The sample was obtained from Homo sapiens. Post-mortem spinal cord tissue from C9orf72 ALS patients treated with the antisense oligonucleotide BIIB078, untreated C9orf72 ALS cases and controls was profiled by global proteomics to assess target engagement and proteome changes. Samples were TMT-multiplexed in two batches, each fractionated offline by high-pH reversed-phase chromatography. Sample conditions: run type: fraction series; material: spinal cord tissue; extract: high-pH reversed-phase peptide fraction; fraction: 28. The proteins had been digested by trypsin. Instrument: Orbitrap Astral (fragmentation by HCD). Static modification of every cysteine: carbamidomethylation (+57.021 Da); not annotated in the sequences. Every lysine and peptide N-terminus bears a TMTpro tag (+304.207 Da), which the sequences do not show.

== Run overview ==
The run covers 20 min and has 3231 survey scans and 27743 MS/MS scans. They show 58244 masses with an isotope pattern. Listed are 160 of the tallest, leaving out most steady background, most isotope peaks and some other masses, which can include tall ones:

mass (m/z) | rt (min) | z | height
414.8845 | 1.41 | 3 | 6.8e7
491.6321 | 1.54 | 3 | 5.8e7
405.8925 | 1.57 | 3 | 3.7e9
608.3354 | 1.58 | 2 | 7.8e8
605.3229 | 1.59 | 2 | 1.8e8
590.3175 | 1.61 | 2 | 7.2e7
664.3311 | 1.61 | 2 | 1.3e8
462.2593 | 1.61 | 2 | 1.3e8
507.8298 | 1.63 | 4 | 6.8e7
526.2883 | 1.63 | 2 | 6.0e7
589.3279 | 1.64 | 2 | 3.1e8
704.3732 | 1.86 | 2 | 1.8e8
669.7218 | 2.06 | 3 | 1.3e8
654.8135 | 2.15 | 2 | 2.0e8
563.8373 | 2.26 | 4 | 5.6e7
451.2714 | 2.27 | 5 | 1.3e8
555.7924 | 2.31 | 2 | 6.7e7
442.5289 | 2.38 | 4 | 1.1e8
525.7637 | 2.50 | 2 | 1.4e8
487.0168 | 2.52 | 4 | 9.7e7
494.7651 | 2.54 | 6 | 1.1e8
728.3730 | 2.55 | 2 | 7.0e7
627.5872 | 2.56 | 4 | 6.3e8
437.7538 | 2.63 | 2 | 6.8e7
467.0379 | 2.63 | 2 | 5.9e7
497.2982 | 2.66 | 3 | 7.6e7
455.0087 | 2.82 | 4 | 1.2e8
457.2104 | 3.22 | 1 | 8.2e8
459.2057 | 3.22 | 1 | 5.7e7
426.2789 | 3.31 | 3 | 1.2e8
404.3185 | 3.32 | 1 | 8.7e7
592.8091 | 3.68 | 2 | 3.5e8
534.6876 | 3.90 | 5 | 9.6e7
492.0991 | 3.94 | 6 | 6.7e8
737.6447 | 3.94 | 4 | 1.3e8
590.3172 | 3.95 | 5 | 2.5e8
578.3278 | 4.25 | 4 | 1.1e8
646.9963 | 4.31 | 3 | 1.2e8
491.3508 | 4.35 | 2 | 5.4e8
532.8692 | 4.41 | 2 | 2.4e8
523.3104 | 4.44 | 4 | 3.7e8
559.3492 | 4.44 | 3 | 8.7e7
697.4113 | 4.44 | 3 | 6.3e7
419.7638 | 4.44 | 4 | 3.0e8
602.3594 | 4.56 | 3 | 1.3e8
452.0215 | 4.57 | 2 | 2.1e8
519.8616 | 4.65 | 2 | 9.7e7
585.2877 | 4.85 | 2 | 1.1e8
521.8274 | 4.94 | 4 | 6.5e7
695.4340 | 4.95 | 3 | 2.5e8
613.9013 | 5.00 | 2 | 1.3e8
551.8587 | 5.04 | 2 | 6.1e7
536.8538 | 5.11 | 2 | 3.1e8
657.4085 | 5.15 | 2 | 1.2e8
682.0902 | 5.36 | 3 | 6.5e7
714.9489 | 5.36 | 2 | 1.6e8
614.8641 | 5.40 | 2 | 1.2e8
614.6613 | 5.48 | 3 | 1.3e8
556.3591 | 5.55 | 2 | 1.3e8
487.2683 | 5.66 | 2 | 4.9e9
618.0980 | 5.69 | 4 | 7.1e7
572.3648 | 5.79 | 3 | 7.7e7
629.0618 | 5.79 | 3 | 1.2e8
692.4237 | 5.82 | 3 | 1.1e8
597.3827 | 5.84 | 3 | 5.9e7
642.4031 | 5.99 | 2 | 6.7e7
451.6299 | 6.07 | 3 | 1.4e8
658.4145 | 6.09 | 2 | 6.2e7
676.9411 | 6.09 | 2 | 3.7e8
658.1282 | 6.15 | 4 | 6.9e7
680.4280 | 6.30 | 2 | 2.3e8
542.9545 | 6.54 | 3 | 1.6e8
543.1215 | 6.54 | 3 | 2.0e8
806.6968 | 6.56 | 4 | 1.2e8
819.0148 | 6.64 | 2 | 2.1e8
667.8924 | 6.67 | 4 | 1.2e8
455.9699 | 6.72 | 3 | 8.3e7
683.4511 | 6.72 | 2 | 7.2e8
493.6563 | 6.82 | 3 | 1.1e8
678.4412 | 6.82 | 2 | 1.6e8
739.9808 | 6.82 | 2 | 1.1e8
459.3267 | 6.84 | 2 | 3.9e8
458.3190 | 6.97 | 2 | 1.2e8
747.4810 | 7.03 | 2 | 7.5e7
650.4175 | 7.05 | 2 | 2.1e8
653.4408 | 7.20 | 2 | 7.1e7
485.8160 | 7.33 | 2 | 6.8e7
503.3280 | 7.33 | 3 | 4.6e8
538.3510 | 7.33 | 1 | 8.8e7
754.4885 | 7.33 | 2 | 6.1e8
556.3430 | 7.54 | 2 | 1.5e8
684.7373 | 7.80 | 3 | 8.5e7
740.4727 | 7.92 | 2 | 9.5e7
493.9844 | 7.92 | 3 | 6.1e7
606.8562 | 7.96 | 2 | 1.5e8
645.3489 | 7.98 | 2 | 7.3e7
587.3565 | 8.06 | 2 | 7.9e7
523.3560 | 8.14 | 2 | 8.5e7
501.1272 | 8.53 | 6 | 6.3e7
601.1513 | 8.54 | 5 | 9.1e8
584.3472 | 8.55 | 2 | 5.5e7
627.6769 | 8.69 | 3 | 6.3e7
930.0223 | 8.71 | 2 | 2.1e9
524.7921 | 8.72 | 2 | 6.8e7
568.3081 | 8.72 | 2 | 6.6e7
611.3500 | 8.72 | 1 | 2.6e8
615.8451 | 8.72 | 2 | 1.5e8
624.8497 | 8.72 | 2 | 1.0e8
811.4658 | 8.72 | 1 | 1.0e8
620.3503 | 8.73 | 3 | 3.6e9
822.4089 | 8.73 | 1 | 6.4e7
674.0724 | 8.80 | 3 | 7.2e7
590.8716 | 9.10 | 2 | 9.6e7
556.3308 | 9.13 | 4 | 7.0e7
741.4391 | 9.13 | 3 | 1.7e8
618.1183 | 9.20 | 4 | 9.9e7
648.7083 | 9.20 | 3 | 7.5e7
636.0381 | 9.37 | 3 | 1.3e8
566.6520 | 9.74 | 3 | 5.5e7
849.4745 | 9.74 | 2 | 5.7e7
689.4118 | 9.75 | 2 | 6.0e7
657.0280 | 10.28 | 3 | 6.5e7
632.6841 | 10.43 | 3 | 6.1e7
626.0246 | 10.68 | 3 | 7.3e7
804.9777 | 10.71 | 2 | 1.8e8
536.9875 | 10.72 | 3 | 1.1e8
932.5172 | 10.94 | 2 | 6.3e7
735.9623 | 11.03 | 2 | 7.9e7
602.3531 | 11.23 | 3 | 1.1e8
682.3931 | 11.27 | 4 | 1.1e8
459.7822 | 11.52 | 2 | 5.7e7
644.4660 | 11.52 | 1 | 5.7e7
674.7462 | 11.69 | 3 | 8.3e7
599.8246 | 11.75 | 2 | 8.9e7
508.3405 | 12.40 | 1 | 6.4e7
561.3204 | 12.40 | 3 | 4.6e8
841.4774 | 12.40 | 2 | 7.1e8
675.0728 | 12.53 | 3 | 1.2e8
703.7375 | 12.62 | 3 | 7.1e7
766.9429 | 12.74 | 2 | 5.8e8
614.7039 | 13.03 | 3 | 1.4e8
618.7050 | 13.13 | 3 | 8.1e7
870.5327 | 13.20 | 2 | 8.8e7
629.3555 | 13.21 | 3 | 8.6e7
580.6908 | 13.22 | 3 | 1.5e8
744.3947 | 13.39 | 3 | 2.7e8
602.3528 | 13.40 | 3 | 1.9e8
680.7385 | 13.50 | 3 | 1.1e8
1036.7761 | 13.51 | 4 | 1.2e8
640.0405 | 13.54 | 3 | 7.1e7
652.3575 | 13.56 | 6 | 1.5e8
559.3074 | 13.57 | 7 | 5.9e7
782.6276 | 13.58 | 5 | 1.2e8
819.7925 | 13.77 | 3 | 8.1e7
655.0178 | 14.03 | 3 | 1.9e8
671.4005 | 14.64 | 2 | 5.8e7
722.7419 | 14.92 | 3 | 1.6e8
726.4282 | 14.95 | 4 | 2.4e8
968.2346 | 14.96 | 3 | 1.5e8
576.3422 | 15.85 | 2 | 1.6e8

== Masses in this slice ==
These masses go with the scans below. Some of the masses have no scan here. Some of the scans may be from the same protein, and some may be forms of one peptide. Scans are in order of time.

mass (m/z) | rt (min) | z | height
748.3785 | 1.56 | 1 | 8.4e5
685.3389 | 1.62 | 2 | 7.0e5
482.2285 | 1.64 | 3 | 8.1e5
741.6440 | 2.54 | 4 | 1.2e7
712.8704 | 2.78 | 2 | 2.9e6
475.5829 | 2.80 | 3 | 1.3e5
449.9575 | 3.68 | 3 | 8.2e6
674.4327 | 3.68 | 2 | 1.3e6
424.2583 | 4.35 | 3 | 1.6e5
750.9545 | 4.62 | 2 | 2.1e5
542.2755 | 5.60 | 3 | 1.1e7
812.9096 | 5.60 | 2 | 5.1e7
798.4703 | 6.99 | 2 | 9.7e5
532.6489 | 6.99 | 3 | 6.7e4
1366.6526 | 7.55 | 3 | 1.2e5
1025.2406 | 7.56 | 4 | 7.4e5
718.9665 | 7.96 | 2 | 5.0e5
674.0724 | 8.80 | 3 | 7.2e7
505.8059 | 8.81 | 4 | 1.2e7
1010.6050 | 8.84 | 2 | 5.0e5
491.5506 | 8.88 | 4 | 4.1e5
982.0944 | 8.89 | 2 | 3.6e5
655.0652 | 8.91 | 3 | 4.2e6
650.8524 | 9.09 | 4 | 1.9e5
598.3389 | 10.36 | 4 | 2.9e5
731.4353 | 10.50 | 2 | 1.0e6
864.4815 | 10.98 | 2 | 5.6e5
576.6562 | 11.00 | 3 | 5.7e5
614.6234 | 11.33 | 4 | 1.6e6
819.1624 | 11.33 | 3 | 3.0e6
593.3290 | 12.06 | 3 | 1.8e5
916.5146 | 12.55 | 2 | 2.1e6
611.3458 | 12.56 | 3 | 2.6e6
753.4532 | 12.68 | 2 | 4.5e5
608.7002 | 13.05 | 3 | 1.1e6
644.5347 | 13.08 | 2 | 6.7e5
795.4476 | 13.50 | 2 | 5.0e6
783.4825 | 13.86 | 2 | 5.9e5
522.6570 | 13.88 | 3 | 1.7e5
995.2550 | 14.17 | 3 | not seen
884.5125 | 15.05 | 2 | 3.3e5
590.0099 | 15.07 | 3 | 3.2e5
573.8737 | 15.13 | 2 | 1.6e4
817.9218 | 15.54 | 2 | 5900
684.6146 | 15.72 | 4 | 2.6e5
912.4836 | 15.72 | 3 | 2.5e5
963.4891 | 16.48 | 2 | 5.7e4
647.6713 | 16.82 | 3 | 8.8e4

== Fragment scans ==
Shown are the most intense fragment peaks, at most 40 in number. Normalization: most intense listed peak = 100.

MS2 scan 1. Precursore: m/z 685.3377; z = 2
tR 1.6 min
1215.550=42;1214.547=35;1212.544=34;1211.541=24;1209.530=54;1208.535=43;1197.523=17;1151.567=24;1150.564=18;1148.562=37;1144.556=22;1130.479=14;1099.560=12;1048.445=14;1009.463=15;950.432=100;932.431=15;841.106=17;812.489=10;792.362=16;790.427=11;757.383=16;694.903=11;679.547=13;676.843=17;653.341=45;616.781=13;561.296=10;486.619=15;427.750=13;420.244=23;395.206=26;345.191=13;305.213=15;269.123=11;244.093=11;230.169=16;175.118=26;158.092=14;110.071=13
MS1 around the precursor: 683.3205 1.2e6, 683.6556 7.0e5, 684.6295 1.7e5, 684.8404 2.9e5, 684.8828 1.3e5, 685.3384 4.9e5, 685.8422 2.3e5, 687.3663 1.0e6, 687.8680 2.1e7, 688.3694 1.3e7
Ion assignments: 175.118 is y1 +R; 561.296 is y5; 792.362 is y7 +AC; 950.432 is y9 +GT; 420.244 is b1 +D; 1009.463 is b7; 158.092 is y1-NH3; 932.431 is y9-H2O; 305.213 is intact tag
Best hit: DGTACAEVSR
Assignment confidence: 99%

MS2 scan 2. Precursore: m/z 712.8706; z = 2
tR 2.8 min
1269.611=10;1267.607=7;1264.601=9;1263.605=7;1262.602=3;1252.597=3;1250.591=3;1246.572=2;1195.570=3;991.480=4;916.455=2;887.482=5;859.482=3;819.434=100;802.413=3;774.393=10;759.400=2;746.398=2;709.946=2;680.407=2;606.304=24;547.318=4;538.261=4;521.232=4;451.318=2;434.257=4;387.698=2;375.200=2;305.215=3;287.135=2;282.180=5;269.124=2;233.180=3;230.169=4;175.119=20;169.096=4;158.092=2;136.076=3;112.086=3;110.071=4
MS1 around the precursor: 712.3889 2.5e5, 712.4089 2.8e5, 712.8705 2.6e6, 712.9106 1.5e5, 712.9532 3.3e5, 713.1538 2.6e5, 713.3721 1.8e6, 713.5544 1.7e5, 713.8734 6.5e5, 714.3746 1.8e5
Ion assignments: 175.119 is y1 +R; 375.200 is y3 +AE; 538.261 is y4 +Y; 819.434 is y7 +PAI; 991.480 is y9 +GD; 434.257 is b1 +E; 606.304 is b3 +GD; 774.393 is b5 +PA; 887.482 is b6 +I; 158.092 is y1-NH3; 287.135 is y2-NH3; 521.232 is y4-NH3; 802.413 is y7-NH3; 916.455 is y8-H2O; 746.398 is a5; 859.482 is a6; 169.096 is int. PA; 282.180 is int. PAI; 112.086 is imm R-NH3; 136.076 is imm Y; 305.215 is intact tag
Best hit: EGDPAIYAER
Assignment confidence: 99%

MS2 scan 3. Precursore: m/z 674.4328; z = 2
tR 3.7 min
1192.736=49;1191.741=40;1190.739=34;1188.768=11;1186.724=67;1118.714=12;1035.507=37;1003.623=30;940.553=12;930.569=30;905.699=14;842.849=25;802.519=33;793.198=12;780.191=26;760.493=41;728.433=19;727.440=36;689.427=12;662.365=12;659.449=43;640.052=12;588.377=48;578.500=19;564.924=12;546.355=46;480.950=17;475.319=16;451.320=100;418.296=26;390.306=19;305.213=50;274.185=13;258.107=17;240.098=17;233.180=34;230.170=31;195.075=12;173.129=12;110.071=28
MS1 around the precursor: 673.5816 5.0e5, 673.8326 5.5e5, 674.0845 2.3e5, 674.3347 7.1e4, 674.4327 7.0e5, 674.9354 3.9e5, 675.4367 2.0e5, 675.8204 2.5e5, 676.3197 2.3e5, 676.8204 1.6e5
Ion assignments: 451.320 is y1 +K; 588.377 is y2 +H; 689.427 is y3 +T; 802.519 is y4 +L; 930.569 is y6 +GA; 418.296 is b1 +I; 475.319 is b2 +G; 546.355 is b3 +A; 659.449 is b4 +L; 760.493 is b5 +T; 390.306 is a1; 110.071 is imm H; 305.213 is intact tag
Best hit: IGALTHK
Assignment confidence: 99%

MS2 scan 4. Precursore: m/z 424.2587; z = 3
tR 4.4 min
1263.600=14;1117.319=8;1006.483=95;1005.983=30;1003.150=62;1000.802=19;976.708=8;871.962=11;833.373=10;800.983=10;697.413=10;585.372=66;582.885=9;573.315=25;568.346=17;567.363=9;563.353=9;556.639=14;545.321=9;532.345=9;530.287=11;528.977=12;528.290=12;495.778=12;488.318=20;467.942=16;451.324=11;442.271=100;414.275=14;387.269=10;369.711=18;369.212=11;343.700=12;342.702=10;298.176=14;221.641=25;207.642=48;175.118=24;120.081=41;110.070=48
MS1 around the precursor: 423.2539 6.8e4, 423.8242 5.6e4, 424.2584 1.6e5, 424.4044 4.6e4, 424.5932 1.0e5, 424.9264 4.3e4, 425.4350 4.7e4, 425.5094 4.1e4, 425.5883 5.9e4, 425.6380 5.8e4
Ion assignments: 175.118 is y1 +R; 387.269 is y3 +VL; 488.318 is y4 +T; 585.372 is y5 +P; 442.271 is b1 +H; 221.641 is b1++; 573.315 is b2 +M; 343.700 is b3++ +L; 567.363 is y5-H2O; 568.346 is y5-NH3; 414.275 is a1; 545.321 is a2; 298.176 is int. PTV; 110.070 is imm H
Best hit: HMLPTVLR
Assignment confidence: 99%

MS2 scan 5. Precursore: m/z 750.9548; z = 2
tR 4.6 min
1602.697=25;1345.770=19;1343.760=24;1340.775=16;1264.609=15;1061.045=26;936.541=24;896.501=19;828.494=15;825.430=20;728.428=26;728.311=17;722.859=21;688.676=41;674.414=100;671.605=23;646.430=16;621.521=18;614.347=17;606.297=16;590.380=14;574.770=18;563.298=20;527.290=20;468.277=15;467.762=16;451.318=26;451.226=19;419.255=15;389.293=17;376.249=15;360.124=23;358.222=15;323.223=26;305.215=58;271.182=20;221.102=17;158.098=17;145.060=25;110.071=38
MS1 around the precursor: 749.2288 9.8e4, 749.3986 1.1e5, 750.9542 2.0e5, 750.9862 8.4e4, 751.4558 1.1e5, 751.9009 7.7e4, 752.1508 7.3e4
Ion assignments: 451.318 is y1 +K; 728.428 is y3 +YN; 376.249 is b1 +A; 674.414 is b4 +GLQ; 936.541 is b6 +VY; 305.215 is intact tag
Best hit: AGLQVYNK
Assignment confidence: 98%

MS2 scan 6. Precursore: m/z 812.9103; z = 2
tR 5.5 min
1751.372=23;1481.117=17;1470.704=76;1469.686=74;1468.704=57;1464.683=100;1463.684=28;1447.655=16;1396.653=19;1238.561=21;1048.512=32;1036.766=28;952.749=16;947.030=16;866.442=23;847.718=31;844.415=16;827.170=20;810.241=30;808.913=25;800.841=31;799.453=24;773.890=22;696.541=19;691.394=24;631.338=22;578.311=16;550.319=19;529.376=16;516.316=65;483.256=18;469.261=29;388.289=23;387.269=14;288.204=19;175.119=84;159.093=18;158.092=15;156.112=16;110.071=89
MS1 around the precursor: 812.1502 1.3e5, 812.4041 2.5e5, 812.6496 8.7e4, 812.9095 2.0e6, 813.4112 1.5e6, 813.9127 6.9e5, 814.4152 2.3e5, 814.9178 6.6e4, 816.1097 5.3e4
Ion assignments: 175.119 is y1 +R; 288.204 is y2 +L; 387.269 is y3 +V; 516.316 is y4 +E; 631.338 is y5 +D; 578.311 is b3 +SGE; 1238.561 is b8; 158.092 is y1-NH3; 844.415 is y7-NH3; 550.319 is a3; 159.093 is imm W
Best hit: SGEWTEDEVLR
Assignment confidence: 99%

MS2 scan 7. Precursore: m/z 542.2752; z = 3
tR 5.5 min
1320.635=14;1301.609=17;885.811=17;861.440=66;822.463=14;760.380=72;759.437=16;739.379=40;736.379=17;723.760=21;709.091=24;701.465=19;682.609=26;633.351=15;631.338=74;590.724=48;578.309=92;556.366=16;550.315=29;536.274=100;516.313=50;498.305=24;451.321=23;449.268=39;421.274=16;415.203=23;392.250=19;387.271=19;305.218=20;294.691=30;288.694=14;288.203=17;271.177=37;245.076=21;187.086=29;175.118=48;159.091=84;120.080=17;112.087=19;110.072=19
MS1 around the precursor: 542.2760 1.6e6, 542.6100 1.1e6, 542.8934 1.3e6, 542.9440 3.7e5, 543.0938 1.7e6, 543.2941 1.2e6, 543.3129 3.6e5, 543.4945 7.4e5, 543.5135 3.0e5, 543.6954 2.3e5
Same neutral mass as scan 6, in a different charge state and at about the same time. Recurring here: that scan's b3, y1, y2, y3, y4 and y5.
Ion assignments: 175.118 is y1 +R; 288.203 is y2 +L; 387.271 is y3 +V; 516.313 is y4 +E; 631.338 is y5 +D; 760.380 is y6 +E; 861.440 is y7 +T; 392.250 is b1 +S; 449.268 is b2 +G; 578.309 is b3 +E; 271.177 is y2-NH3; 498.305 is y4-H2O; 421.274 is a2; 550.315 is a3; 536.274 is precursor-H2O+++; 245.076 is int. ED; 112.087 is imm R-NH3; 159.091 is imm W
Best hit: SGEWTEDEVLR
Assignment confidence: 99%

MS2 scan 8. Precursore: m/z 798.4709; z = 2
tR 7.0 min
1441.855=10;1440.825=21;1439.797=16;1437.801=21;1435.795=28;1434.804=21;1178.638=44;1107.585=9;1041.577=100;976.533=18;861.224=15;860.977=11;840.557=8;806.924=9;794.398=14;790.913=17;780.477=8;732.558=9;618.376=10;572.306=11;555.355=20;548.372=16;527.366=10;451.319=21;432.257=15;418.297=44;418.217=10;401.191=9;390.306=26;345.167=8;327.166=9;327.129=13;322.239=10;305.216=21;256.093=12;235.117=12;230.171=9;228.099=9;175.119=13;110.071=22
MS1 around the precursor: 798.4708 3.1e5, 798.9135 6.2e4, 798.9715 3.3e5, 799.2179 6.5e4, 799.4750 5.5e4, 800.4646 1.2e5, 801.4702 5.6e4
Ion assignments: 175.119 is y1 +R; 418.217 is y3 +GW; 1041.577 is y9; 1178.638 is y10 +H; 418.297 is b1 +I; 555.355 is b2 +H; 780.477 is b4 +PQ; 618.376 is b9++; 401.191 is y3-NH3; 432.257 is b5-H2O++; 390.306 is a1; 527.366 is a2; 235.117 is int. HP; 327.166 is int. PQT; 110.071 is imm H
Best hit: IHPQTIIAGWR
Assignment confidence: 99%

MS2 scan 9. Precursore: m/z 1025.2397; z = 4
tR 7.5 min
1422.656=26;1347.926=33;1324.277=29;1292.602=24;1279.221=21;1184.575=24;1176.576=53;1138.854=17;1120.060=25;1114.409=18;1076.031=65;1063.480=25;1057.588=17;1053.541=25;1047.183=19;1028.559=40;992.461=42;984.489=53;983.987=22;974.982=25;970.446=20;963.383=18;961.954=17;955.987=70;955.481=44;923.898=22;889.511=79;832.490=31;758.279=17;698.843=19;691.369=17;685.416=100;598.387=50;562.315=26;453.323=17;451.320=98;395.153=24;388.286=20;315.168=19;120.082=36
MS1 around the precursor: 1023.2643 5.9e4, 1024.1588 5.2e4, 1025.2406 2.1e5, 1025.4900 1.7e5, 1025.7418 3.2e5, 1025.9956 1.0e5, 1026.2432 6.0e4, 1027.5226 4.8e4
Ion assignments: 451.320 is y1 +K; 598.387 is y2 +F; 685.416 is y3 +S; 832.490 is y4 +F; 889.511 is y5 +G; 562.315 is b2 +QE; 691.369 is b3 +E; 1063.480 is b6 +EQD; 1176.576 is b7 +L; 955.481 is b11++; 983.987 is b12++ +G; 1076.031 is b14++ +PS; 974.982 is b12-H2O++; 120.082 is imm F; 955.987 is b11++ M+1
Best hit: QEEEQDLDGEKGPSSEGPEEEDGEGFSFK
Assignment confidence: 90%

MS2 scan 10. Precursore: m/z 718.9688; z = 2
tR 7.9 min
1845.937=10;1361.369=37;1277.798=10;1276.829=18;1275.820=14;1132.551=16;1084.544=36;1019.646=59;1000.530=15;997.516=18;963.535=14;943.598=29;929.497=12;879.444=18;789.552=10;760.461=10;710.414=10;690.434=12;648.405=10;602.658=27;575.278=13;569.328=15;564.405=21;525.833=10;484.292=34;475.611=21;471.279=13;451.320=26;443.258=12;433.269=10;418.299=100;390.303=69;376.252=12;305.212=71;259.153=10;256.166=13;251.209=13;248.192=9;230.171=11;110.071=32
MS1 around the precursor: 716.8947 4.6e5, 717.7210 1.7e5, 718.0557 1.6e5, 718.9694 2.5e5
Ion assignments: 451.320 is y1 +K; 564.405 is y2 +L; 1019.646 is y7; 418.299 is b1 +I; 760.461 is b5; 390.303 is a1; 569.328 is int. PSGTIL
Best hit: IPSGTILK
Assignment confidence: 95%

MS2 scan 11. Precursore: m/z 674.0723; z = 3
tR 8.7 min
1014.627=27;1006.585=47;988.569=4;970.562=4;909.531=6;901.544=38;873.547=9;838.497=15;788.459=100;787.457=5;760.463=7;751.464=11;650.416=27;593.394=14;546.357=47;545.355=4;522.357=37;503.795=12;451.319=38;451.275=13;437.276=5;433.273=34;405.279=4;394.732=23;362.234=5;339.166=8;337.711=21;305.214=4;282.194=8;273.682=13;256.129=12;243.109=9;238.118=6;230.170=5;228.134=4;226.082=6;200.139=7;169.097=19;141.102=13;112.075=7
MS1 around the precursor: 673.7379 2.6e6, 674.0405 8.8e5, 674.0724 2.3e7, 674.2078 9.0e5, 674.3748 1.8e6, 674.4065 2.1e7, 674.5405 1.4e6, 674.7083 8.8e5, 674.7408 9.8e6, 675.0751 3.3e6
Ion assignments: 451.319 is y1 +K; 522.357 is y2 +A; 593.394 is y3 +A; 650.416 is y4 +G; 751.464 is y5 +T; 838.497 is y6 +S; 909.531 is y7 +A; 1006.585 is y8 +P; 503.795 is y8++; 362.234 is b1 +G; 433.273 is b2 +A; 546.357 is b3 +L; 788.459 is b5 +QN; 901.544 is b6 +I; 1014.627 is b7 +I; 988.569 is y8-H2O; 405.279 is a2; 760.463 is a5; 873.547 is a6; 141.102 is int. PA-CO; 169.097 is int. PA; 200.139 is int. NI-CO; 228.134 is int. NI; 238.118 is int. PAS-H2O; 243.109 is int. QN; 256.129 is int. PAS; 305.214 is intact tag
Best hit: GALQNIIPASTGAAK
Assignment confidence: 99%

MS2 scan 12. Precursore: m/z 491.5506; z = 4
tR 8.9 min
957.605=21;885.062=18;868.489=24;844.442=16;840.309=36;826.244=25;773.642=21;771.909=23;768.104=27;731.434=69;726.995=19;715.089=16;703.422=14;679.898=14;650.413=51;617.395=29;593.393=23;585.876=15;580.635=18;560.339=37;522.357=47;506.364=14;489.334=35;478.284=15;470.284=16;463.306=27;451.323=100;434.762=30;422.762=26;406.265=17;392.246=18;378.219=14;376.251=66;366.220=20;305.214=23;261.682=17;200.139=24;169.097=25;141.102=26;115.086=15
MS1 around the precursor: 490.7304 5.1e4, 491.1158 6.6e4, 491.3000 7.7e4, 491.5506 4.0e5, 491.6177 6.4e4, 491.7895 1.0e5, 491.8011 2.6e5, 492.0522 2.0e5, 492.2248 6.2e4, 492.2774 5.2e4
Compared with scan 11, the neutral mass is about 57.02 Da lighter. Recurring here: that scan's y1, y2, y3 and y4. Moved by the same mass: that scan's b2 to 376.251 (b1 here), b3 to 489.334 (b2 here), b5 to 731.434 (b4 here), b7 to 957.605 (b6 here).
Ion assignments: 451.323 is y1 +K; 522.357 is y2 +A; 261.682 is y2++; 593.393 is y3 +A; 650.413 is y4 +G; 560.339 is y9++; 376.251 is b1 +A; 489.334 is b2 +L; 617.395 is b3 +Q; 731.434 is b4 +N; 957.605 is b6 +II; 141.102 is int. PA-CO; 169.097 is int. PA; 305.214 is intact tag
Best hit: ALQNIIPASTGAAK
Assignment confidence: 99%

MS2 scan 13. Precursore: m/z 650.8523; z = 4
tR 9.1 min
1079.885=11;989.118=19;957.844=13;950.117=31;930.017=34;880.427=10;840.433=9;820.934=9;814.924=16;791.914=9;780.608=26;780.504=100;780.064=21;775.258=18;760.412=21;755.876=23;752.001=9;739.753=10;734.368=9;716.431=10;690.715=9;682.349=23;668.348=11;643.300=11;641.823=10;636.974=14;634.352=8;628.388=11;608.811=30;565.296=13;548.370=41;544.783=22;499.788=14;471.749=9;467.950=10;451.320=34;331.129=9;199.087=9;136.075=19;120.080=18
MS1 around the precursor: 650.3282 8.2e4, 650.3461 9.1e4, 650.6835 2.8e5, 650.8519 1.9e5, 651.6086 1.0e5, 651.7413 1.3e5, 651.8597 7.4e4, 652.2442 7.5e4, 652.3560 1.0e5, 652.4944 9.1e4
Ion assignments: 451.320 is y1 +K; 548.370 is y2 +P; 544.783 is b6++; 608.811 is b7++ +Q; 682.349 is b8++ +F; 755.876 is b9++ +F; 120.080 is imm F
Best hit: FTHNHFQFFVSENLPK
Assignment confidence: 90%

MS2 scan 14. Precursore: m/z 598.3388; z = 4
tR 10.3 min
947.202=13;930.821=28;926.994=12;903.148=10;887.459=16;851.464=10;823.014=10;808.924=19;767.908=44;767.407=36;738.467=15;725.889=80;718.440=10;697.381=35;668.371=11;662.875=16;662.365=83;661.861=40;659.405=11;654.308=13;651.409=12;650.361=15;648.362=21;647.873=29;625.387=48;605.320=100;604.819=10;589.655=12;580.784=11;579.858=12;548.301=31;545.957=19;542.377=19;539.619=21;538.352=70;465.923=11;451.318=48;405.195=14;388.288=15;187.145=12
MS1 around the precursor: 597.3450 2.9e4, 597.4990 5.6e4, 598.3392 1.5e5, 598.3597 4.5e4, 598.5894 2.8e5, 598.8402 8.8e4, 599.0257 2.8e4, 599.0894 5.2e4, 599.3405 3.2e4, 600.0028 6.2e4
Ion assignments: 451.318 is y1 +K; 538.352 is y2 +S; 625.387 is y3 +S; 738.467 is y4 +L; 851.464 is b4; 548.301 is b6++ +LM; 605.320 is b7++ +N; 661.861 is b8++ +I; 697.381 is b9++ +A; 725.889 is b10++ +G; 926.994 is b14++; 767.407 is b11-H2O++; 767.908 is b11-NH3++
Best hit: FRQDLMNIAGTTLSSK
Assignment confidence: 99%

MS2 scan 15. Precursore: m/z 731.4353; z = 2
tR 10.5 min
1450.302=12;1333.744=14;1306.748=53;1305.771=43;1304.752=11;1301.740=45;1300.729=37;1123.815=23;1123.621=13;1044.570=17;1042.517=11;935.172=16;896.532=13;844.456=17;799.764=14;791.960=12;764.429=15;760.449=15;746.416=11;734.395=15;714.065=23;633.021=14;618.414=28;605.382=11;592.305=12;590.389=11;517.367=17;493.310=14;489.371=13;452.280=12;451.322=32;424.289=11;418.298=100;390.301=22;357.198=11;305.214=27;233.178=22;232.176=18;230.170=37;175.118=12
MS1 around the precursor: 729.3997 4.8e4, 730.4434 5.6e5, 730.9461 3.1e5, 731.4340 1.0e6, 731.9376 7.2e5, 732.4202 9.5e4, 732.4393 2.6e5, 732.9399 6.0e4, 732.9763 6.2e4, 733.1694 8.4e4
Ion assignments: 451.322 is y1 +K; 844.456 is y4 +MFD; 1044.570 is y6 +VT; 418.298 is b1 +L; 517.367 is b2 +V; 618.414 is b3 +T; 896.532 is b5 +MF; 390.301 is a1; 489.371 is a2; 305.214 is intact tag
Best hit: LVTMFDK
Assignment confidence: 95%

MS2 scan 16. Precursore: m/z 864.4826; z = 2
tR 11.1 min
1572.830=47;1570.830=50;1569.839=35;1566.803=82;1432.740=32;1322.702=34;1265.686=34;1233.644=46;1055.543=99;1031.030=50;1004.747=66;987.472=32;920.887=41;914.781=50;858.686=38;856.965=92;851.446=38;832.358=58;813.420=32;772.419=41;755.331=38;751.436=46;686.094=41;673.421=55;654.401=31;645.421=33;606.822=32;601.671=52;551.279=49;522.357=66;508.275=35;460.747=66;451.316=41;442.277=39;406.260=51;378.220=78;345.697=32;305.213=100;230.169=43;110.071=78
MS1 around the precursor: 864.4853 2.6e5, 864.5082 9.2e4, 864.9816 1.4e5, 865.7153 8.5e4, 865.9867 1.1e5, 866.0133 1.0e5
Ion assignments: 772.419 is y7; 1055.543 is y9 +PW; 1265.686 is y11 +PL; 1322.702 is y12 +G; 406.260 is b1 +T; 673.421 is b4 +GPL; 305.213 is intact tag
Best hit: TGPLPWPAGFQPR
Assignment confidence: 90%

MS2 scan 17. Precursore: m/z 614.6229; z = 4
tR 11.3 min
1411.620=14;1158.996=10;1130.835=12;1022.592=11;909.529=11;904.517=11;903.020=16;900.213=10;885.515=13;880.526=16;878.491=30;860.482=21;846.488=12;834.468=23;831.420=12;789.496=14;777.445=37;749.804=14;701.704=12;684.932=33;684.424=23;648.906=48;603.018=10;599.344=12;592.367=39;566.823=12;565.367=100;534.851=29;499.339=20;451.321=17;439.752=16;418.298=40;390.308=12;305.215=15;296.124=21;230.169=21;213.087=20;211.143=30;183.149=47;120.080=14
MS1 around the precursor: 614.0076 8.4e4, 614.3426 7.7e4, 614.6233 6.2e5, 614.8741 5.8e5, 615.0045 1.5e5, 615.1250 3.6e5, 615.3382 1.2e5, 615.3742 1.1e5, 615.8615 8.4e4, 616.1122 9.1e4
Ion assignments: 451.321 is y1 +K; 499.339 is y3++ +NK; 534.851 is y4++ +A; 592.367 is y5++ +D; 648.906 is y6++ +L; 684.424 is y7++ +A; 789.496 is y9++ +PL; 418.298 is b1 +L; 565.367 is b2 +F; 777.445 is b4 +PD; 878.491 is b5 +T; 860.482 is b5-H2O; 390.308 is a1; 183.149 is int. PL-CO; 211.143 is int. PL; 213.087 is int. PD; 120.080 is imm F; 305.215 is intact tag; 684.932 is y7++ M+1
Best hit: LFPDTPLALDANKK
Assignment confidence: 99%

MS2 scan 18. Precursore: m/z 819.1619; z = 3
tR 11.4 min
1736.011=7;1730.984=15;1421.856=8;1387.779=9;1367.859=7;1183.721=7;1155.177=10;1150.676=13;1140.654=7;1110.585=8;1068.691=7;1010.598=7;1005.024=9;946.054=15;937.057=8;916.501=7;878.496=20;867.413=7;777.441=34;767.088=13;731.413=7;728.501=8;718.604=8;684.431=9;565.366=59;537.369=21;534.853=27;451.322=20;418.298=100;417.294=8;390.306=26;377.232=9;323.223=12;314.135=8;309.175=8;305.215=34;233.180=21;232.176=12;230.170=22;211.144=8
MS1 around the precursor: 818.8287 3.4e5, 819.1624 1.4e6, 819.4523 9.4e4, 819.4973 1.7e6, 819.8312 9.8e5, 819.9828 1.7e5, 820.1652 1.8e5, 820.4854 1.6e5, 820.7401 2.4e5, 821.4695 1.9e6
Same neutral mass as scan 17, at another charge and at about the same time. Shared peaks include that scan's b1, b2, b4, b5, y1, y4++ and y7++.
Ion assignments: 451.322 is y1 +K; 1068.691 is y4 +ANK; 534.853 is y4++; 1183.721 is y5 +D; 1367.859 is y7 +AL; 684.431 is y7++; 946.054 is y12++; 418.298 is b1 +L; 565.366 is b2 +F; 777.441 is b4 +PD; 878.496 is b5 +T; 1387.779 is b10; 937.057 is y12-H2O++; 1010.598 is y13-H2O++; 390.306 is a1; 537.369 is a2; 211.144 is int. PL; 314.135 is int. PDT; 305.215 is intact tag
Best hit: LFPDTPLALDANKK
Assignment confidence: 99%

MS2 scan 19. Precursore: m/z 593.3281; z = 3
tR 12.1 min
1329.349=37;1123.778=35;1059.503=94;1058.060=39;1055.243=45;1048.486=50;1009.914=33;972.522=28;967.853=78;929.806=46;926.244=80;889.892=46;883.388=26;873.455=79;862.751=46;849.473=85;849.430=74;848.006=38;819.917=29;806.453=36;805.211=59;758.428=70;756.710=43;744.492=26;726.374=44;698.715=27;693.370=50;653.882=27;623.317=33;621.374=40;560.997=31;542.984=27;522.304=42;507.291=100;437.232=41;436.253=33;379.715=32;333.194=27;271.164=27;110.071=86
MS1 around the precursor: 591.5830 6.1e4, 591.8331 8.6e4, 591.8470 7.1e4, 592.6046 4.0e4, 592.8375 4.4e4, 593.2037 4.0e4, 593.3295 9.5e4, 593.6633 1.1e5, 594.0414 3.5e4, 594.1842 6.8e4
Ion assignments: 522.304 is y4; 621.374 is y5 +V; 758.428 is y6 +H; 379.715 is y6++; 873.455 is y7 +D; 437.232 is y7++; 972.522 is y8 +V; 436.253 is b1 +M; 507.291 is b2 +A; 693.370 is b3 +W; 806.453 is b4 +L; 110.071 is imm H
Best hit: MAWLVDHVYAIR
Assignment confidence: 99%

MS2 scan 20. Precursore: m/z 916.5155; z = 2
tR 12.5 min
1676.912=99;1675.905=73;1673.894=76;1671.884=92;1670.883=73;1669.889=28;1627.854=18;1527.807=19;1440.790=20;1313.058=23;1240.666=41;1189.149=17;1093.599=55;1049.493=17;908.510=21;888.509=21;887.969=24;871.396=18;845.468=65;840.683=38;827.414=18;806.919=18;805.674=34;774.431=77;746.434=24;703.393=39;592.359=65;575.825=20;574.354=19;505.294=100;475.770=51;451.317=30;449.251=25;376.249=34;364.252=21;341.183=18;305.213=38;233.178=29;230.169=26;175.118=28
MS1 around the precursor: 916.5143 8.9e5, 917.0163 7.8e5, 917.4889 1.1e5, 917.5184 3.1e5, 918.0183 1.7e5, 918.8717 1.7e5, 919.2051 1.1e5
Ion assignments: 175.118 is y1 +R; 1093.599 is y10; 1240.666 is y11 +F; 1440.790 is y13 +TV; 592.359 is b3 +STV; 574.354 is b3-H2O; 1527.807 is b12-NH3; 364.252 is a1; 305.213 is intact tag
Best hit: STVFGTALNYVSLR
Assignment confidence: 90%

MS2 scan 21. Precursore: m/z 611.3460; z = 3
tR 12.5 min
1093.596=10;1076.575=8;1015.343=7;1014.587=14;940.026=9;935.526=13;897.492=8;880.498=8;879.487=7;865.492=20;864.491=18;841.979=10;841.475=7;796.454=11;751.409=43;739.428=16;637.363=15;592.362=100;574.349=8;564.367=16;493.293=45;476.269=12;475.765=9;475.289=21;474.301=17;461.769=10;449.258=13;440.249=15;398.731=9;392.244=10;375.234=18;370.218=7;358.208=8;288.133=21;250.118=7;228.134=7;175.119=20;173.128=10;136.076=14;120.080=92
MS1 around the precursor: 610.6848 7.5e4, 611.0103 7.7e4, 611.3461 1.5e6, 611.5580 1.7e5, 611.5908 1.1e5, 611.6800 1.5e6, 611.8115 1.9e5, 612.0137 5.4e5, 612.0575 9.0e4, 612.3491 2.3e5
The same neutral mass as scan 20, in a different charge state and at about the same time. The peaks in common include scan 20's b3, y1 and y10.
Ion assignments: 175.119 is y1 +R; 375.234 is y3 +SL; 474.301 is y4 +V; 637.363 is y5 +Y; 751.409 is y6 +N; 864.491 is y7 +L; 935.526 is y8 +A; 1093.596 is y10 +GT; 392.244 is b1 +S; 493.293 is b2 +T; 592.362 is b3 +V; 739.428 is b4 +F; 796.454 is b5 +G; 897.492 is b6 +T; 358.208 is y3-NH3; 1076.575 is y10-NH3; 574.349 is b3-H2O; 879.487 is b6-H2O; 564.367 is a3; 228.134 is int. LN; 120.080 is imm F; 136.076 is imm Y
Best hit: STVFGTALNYVSLR
Assignment confidence: 99%

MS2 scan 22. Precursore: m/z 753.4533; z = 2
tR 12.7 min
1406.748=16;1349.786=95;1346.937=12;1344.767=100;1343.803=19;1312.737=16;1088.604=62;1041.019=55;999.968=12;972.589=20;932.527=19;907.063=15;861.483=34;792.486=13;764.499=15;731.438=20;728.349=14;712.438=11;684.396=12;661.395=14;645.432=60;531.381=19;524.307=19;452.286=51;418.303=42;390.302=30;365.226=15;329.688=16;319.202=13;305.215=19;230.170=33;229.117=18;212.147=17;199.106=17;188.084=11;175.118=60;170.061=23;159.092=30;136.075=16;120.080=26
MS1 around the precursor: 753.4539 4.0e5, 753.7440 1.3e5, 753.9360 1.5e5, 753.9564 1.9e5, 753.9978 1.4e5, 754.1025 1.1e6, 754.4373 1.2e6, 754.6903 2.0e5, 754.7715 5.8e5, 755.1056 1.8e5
Ion assignments: 175.118 is y1 +R; 861.483 is y7; 1088.604 is y9 +LN; 418.303 is b1 +L; 531.381 is b2 +L; 645.432 is b3 +N; 792.486 is b4 +F; 972.589 is b6-H2O; 390.302 is a1; 764.499 is a4; 120.080 is imm F; 305.215 is intact tag
Best hit: LLNFPTIVER
Assignment confidence: 99%

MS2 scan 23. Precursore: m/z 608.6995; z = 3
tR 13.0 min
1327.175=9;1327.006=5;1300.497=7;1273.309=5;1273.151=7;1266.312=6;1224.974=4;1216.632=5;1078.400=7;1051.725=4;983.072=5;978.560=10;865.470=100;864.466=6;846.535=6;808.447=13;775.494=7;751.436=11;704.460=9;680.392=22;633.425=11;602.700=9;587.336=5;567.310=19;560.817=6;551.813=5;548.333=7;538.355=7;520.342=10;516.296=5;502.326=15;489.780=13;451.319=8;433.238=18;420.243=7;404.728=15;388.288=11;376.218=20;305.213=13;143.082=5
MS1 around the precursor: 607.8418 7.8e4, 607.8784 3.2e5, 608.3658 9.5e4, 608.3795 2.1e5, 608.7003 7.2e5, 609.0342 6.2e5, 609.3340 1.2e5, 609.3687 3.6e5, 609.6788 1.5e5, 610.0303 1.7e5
Ion assignments: 451.319 is y1 +K; 520.342 is y2 +S[Dehydrated]; 633.425 is y3 +I; 704.460 is y4 +A; 775.494 is y5 +A; 846.535 is y6 +A; 420.243 is b1 +D; 567.310 is b2 +F; 680.392 is b3 +L; 751.436 is b4 +A; 808.447 is b5 +G; 865.470 is b6 +G; 978.560 is b7 +I; 502.326 is y2-H2O; 602.700 is precursor-H2O+++; 143.082 is int. AA; 305.213 is intact tag
Best hit: DFLAGGIAAAIS[Dehydrated]K
Assignment confidence: 85%

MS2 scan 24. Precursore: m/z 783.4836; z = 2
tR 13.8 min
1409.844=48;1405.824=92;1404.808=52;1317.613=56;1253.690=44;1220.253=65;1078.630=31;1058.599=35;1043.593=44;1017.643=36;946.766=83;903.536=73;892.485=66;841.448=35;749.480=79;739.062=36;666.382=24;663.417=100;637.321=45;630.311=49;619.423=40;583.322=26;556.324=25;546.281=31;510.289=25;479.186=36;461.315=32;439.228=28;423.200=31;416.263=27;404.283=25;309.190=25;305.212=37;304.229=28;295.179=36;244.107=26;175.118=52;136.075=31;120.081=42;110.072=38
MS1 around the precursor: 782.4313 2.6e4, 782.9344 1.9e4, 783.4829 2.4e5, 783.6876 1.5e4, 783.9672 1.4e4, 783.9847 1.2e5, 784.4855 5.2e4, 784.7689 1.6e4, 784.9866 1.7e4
Ion assignments: 175.118 is y1 +R; 663.417 is y5; 404.283 is b1 +V; 903.536 is b6; 136.075 is imm Y; 305.212 is intact tag
Best hit: VLAISDLVIYR
Assignment confidence: 90%

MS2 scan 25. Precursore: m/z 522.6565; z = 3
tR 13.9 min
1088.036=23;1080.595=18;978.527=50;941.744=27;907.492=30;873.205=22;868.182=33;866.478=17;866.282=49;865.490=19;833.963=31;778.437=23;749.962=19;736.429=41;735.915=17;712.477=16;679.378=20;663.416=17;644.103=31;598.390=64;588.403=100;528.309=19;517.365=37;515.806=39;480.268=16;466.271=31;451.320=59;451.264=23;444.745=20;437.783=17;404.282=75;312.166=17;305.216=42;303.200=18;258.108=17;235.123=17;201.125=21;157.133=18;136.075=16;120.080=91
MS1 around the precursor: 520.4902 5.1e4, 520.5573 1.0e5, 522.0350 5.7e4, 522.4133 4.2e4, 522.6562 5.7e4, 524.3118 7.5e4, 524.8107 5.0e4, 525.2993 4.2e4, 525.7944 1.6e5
Ion assignments: 451.264 is y3 +IYR; 663.416 is y5 +LV; 778.437 is y6 +D; 404.282 is b1 +V; 517.365 is b2 +L; 588.403 is b3 +A; 136.075 is imm Y; 305.216 is intact tag
Best hit: VLAISDLVIYR
Assignment confidence: 99%

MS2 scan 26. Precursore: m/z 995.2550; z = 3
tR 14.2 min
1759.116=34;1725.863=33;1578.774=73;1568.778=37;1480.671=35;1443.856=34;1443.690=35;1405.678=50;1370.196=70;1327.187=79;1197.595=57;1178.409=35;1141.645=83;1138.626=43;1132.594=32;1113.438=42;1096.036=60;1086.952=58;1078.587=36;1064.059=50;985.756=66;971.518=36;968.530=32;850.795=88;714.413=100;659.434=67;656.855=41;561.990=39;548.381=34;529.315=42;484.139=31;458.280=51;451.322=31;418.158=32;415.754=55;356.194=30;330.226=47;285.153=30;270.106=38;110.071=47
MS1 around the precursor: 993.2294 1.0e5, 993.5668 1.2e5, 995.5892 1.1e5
Ion assignments: 451.322 is y1 +K; 548.381 is y2 +P; 1443.856 is y10; 659.434 is b3 +LQL
Best hit: LQLNGNLQLELAQVLAQERPK
Assignment confidence: 60%

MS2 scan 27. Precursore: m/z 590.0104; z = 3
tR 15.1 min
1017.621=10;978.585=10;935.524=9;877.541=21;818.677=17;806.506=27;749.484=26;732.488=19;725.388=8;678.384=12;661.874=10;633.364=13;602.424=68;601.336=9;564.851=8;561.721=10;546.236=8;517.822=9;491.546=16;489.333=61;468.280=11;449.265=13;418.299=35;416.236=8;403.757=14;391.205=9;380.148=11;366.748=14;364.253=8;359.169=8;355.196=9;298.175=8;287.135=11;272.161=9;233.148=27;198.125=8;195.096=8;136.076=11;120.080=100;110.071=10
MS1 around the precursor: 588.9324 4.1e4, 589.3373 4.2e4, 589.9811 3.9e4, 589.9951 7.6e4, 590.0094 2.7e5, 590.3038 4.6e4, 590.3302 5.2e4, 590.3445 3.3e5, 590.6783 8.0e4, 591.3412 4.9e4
Ion assignments: 233.148 is y2 +TL; 418.299 is b1 +I; 489.333 is b2 +A; 749.484 is b4 +IF; 806.506 is b5 +G; 877.541 is b6 +A; 978.585 is b7 +T; 272.161 is int. TGL; 287.135 is int. TGQ; 120.080 is imm F
Best hit: IAIFGATGQTGLTTL
Assignment confidence: 99%

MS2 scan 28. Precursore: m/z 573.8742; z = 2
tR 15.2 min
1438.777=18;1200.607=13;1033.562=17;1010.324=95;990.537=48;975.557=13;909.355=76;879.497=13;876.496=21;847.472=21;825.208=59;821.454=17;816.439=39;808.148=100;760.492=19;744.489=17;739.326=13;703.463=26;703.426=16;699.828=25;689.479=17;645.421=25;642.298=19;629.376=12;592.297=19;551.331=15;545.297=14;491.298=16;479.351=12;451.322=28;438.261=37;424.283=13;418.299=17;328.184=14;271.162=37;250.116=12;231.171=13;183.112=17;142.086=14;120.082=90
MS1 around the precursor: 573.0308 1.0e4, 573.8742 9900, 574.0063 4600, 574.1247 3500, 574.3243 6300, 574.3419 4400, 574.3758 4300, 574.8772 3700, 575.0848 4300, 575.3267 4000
Ion assignments: -
Best hit: unassigned

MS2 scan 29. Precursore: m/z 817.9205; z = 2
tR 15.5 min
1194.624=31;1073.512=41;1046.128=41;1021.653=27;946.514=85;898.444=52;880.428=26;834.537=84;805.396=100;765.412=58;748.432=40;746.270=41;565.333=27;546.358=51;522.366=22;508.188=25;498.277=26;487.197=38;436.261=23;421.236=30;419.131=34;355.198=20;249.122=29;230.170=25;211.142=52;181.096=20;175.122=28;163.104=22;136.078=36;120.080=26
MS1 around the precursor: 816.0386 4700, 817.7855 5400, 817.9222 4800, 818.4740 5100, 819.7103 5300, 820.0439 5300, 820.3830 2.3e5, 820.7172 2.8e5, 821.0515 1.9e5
Ion assignments: -
Best hit: none found

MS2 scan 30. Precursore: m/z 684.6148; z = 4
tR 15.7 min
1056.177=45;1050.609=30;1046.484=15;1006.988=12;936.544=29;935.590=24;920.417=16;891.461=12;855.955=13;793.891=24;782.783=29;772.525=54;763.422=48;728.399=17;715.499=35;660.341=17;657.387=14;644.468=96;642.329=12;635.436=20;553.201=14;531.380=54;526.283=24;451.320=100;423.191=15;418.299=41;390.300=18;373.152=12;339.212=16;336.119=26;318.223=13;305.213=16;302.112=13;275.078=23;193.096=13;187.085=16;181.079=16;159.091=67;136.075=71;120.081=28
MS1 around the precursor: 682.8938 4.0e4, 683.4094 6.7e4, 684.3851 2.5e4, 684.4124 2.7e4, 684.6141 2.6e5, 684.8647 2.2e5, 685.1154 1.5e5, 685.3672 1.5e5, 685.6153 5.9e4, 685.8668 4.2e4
Ion assignments: 451.320 is y1 +K; 635.436 is y3 +AL; 318.223 is y3++; 936.544 is y5 +WD; 1046.484 is y15++; 418.299 is b1 +L; 531.380 is b2 +L; 644.468 is b3 +L; 715.499 is b4 +A; 772.525 is b5 +G; 935.590 is b6 +Y; 1050.609 is b7 +D; 390.300 is a1; 275.078 is int. NC; 302.112 is int. WD; 336.119 is int. GYD; 373.152 is int. WDA; 120.081 is imm F; 136.075 is imm Y; 159.091 is imm W; 305.213 is intact tag
Best hit: LLLAGYDDFNCNVWDALK
Assignment confidence: 99%

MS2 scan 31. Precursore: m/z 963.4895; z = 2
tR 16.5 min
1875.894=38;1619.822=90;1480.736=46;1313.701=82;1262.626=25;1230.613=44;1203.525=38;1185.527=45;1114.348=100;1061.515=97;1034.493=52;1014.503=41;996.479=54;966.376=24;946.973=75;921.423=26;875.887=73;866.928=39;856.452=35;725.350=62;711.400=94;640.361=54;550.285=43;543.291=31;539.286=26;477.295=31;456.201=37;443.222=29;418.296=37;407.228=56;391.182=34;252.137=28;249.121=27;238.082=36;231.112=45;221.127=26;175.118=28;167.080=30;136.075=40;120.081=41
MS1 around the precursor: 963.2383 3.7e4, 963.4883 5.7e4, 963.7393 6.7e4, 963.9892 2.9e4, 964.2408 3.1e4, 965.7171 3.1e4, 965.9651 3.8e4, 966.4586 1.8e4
Ion assignments: -
Best hit: unassigned

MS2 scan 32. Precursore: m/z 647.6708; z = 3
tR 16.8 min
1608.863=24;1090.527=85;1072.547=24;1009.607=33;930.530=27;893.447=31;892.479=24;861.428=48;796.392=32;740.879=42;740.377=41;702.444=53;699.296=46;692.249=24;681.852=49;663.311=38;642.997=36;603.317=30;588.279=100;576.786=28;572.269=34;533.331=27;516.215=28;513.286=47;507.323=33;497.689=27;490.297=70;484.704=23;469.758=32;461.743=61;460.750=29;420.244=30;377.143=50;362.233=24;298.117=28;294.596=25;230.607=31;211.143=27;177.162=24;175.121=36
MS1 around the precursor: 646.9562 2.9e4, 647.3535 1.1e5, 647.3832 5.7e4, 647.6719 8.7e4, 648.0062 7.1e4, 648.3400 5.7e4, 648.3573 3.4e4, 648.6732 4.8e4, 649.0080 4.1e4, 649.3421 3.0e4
Ion assignments: -
Best hit: no peptide assigned

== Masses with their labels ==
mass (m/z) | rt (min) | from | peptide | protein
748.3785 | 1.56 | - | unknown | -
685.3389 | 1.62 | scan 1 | DGTACAEVSR | LSS
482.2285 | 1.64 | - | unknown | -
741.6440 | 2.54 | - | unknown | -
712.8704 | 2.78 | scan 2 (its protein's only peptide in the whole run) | EGDPAIYAER | TES (rests on one peptide)
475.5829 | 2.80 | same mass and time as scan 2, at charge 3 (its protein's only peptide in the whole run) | EGDPAIYAER | TES (rests on one peptide)
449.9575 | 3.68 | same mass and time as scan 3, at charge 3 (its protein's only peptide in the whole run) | IGALTHK | HAGH (rests on one peptide)
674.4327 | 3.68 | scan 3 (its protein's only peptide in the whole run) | IGALTHK | HAGH (rests on one peptide)
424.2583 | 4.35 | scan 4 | HMLPTVLR | PPP2R1A
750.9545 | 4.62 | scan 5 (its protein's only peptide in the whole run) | AGLQVYNK | CD59 (rests on one peptide)
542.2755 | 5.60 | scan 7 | SGEWTEDEVLR | CAPS
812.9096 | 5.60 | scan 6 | SGEWTEDEVLR | CAPS
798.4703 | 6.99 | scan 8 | IHPQTIIAGWR | CCT2
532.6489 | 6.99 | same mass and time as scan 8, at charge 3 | IHPQTIIAGWR | CCT2
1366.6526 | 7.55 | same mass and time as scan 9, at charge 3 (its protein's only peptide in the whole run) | QEEEQDLDGEKGPSSEGPEEEDGEGFSFK | MXRA7 (rests on one peptide)
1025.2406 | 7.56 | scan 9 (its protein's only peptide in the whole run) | QEEEQDLDGEKGPSSEGPEEEDGEGFSFK | MXRA7 (rests on one peptide)
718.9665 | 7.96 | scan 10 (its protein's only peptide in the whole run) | IPSGTILK | ACAD10 (rests on one peptide)
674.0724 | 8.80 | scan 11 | GALQNIIPASTGAAK | GAPDH
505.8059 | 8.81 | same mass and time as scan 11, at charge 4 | GALQNIIPASTGAAK | GAPDH
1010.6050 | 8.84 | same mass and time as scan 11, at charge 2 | GALQNIIPASTGAAK | GAPDH
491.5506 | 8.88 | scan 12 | ALQNIIPASTGAAK | GAPDH
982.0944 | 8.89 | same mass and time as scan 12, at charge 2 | ALQNIIPASTGAAK | GAPDH
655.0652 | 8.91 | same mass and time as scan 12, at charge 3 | ALQNIIPASTGAAK | GAPDH
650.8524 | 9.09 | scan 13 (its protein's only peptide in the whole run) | FTHNHFQFFVSENLPK | PCDH9 (rests on one peptide)
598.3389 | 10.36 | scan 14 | FRQDLMNIAGTTLSSK | CCT2
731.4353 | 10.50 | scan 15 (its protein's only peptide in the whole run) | LVTMFDK | RIC8A (rests on one peptide)
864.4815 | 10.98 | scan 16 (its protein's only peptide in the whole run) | TGPLPWPAGFQPR | LLGL1 (rests on one peptide)
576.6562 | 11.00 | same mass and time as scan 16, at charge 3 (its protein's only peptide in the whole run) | TGPLPWPAGFQPR | LLGL1 (rests on one peptide)
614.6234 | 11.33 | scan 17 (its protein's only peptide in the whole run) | LFPDTPLALDANKK | ILF3 (rests on one peptide)
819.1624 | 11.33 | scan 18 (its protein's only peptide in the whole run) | LFPDTPLALDANKK | ILF3 (rests on one peptide)
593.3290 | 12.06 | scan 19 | MAWLVDHVYAIR | PPP2R1A (or a close relative)
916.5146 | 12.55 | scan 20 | STVFGTALNYVSLR | LSS
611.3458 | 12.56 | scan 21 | STVFGTALNYVSLR | LSS
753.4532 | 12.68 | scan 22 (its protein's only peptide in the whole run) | LLNFPTIVER | GET3 (rests on one peptide)
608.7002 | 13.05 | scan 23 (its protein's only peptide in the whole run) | DFLAGGIAAAIS[Dehydrated]K | SLC25A6 (rests on one peptide)
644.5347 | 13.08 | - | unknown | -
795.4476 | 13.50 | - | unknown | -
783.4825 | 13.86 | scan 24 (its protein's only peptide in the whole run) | VLAISDLVIYR | ZFYVE1 (rests on one peptide)
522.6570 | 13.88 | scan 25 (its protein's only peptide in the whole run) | VLAISDLVIYR | ZFYVE1 (rests on one peptide)
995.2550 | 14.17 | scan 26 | LQLNGNLQLELAQVLAQERPK (uncertain) | FASN, if the peptide is right
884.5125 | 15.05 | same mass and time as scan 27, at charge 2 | IAIFGATGQTGLTTL | BLVRB
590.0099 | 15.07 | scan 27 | IAIFGATGQTGLTTL | BLVRB
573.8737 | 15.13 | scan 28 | unknown | -
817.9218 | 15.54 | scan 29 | unknown | -
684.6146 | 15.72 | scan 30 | LLLAGYDDFNCNVWDALK | GNB1
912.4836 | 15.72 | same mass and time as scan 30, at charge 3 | LLLAGYDDFNCNVWDALK | GNB1
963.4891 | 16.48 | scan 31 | unknown | -
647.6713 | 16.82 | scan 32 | unknown | -

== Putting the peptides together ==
- Scans 1, 20 and 21: 2 peptides of Lanosterol synthase (LSS, P48449). These scans cover residues 149-162 and 605-614 of its 732 residues.
- Scans 4 and 19: 2 peptides of Serine/threonine-protein phosphatase 2A 65 kDa regulatory subunit A alpha isoform (PPP2R1A, P30153). These scans cover residues 448-459 and 520-527 of its 589 residues. 1 of the peptides could also come from a close relative.
- Scans 8 and 14: 2 peptides of T-complex protein 1 subunit beta (CCT2, P78371). These scans cover residues 121-131 and 155-170 of its 535 residues.
- Scans 11 and 12: 2 peptides of Glyceraldehyde-3-phosphate dehydrogenase (GAPDH, P04406). These scans cover residues 201-215 of its 335 residues.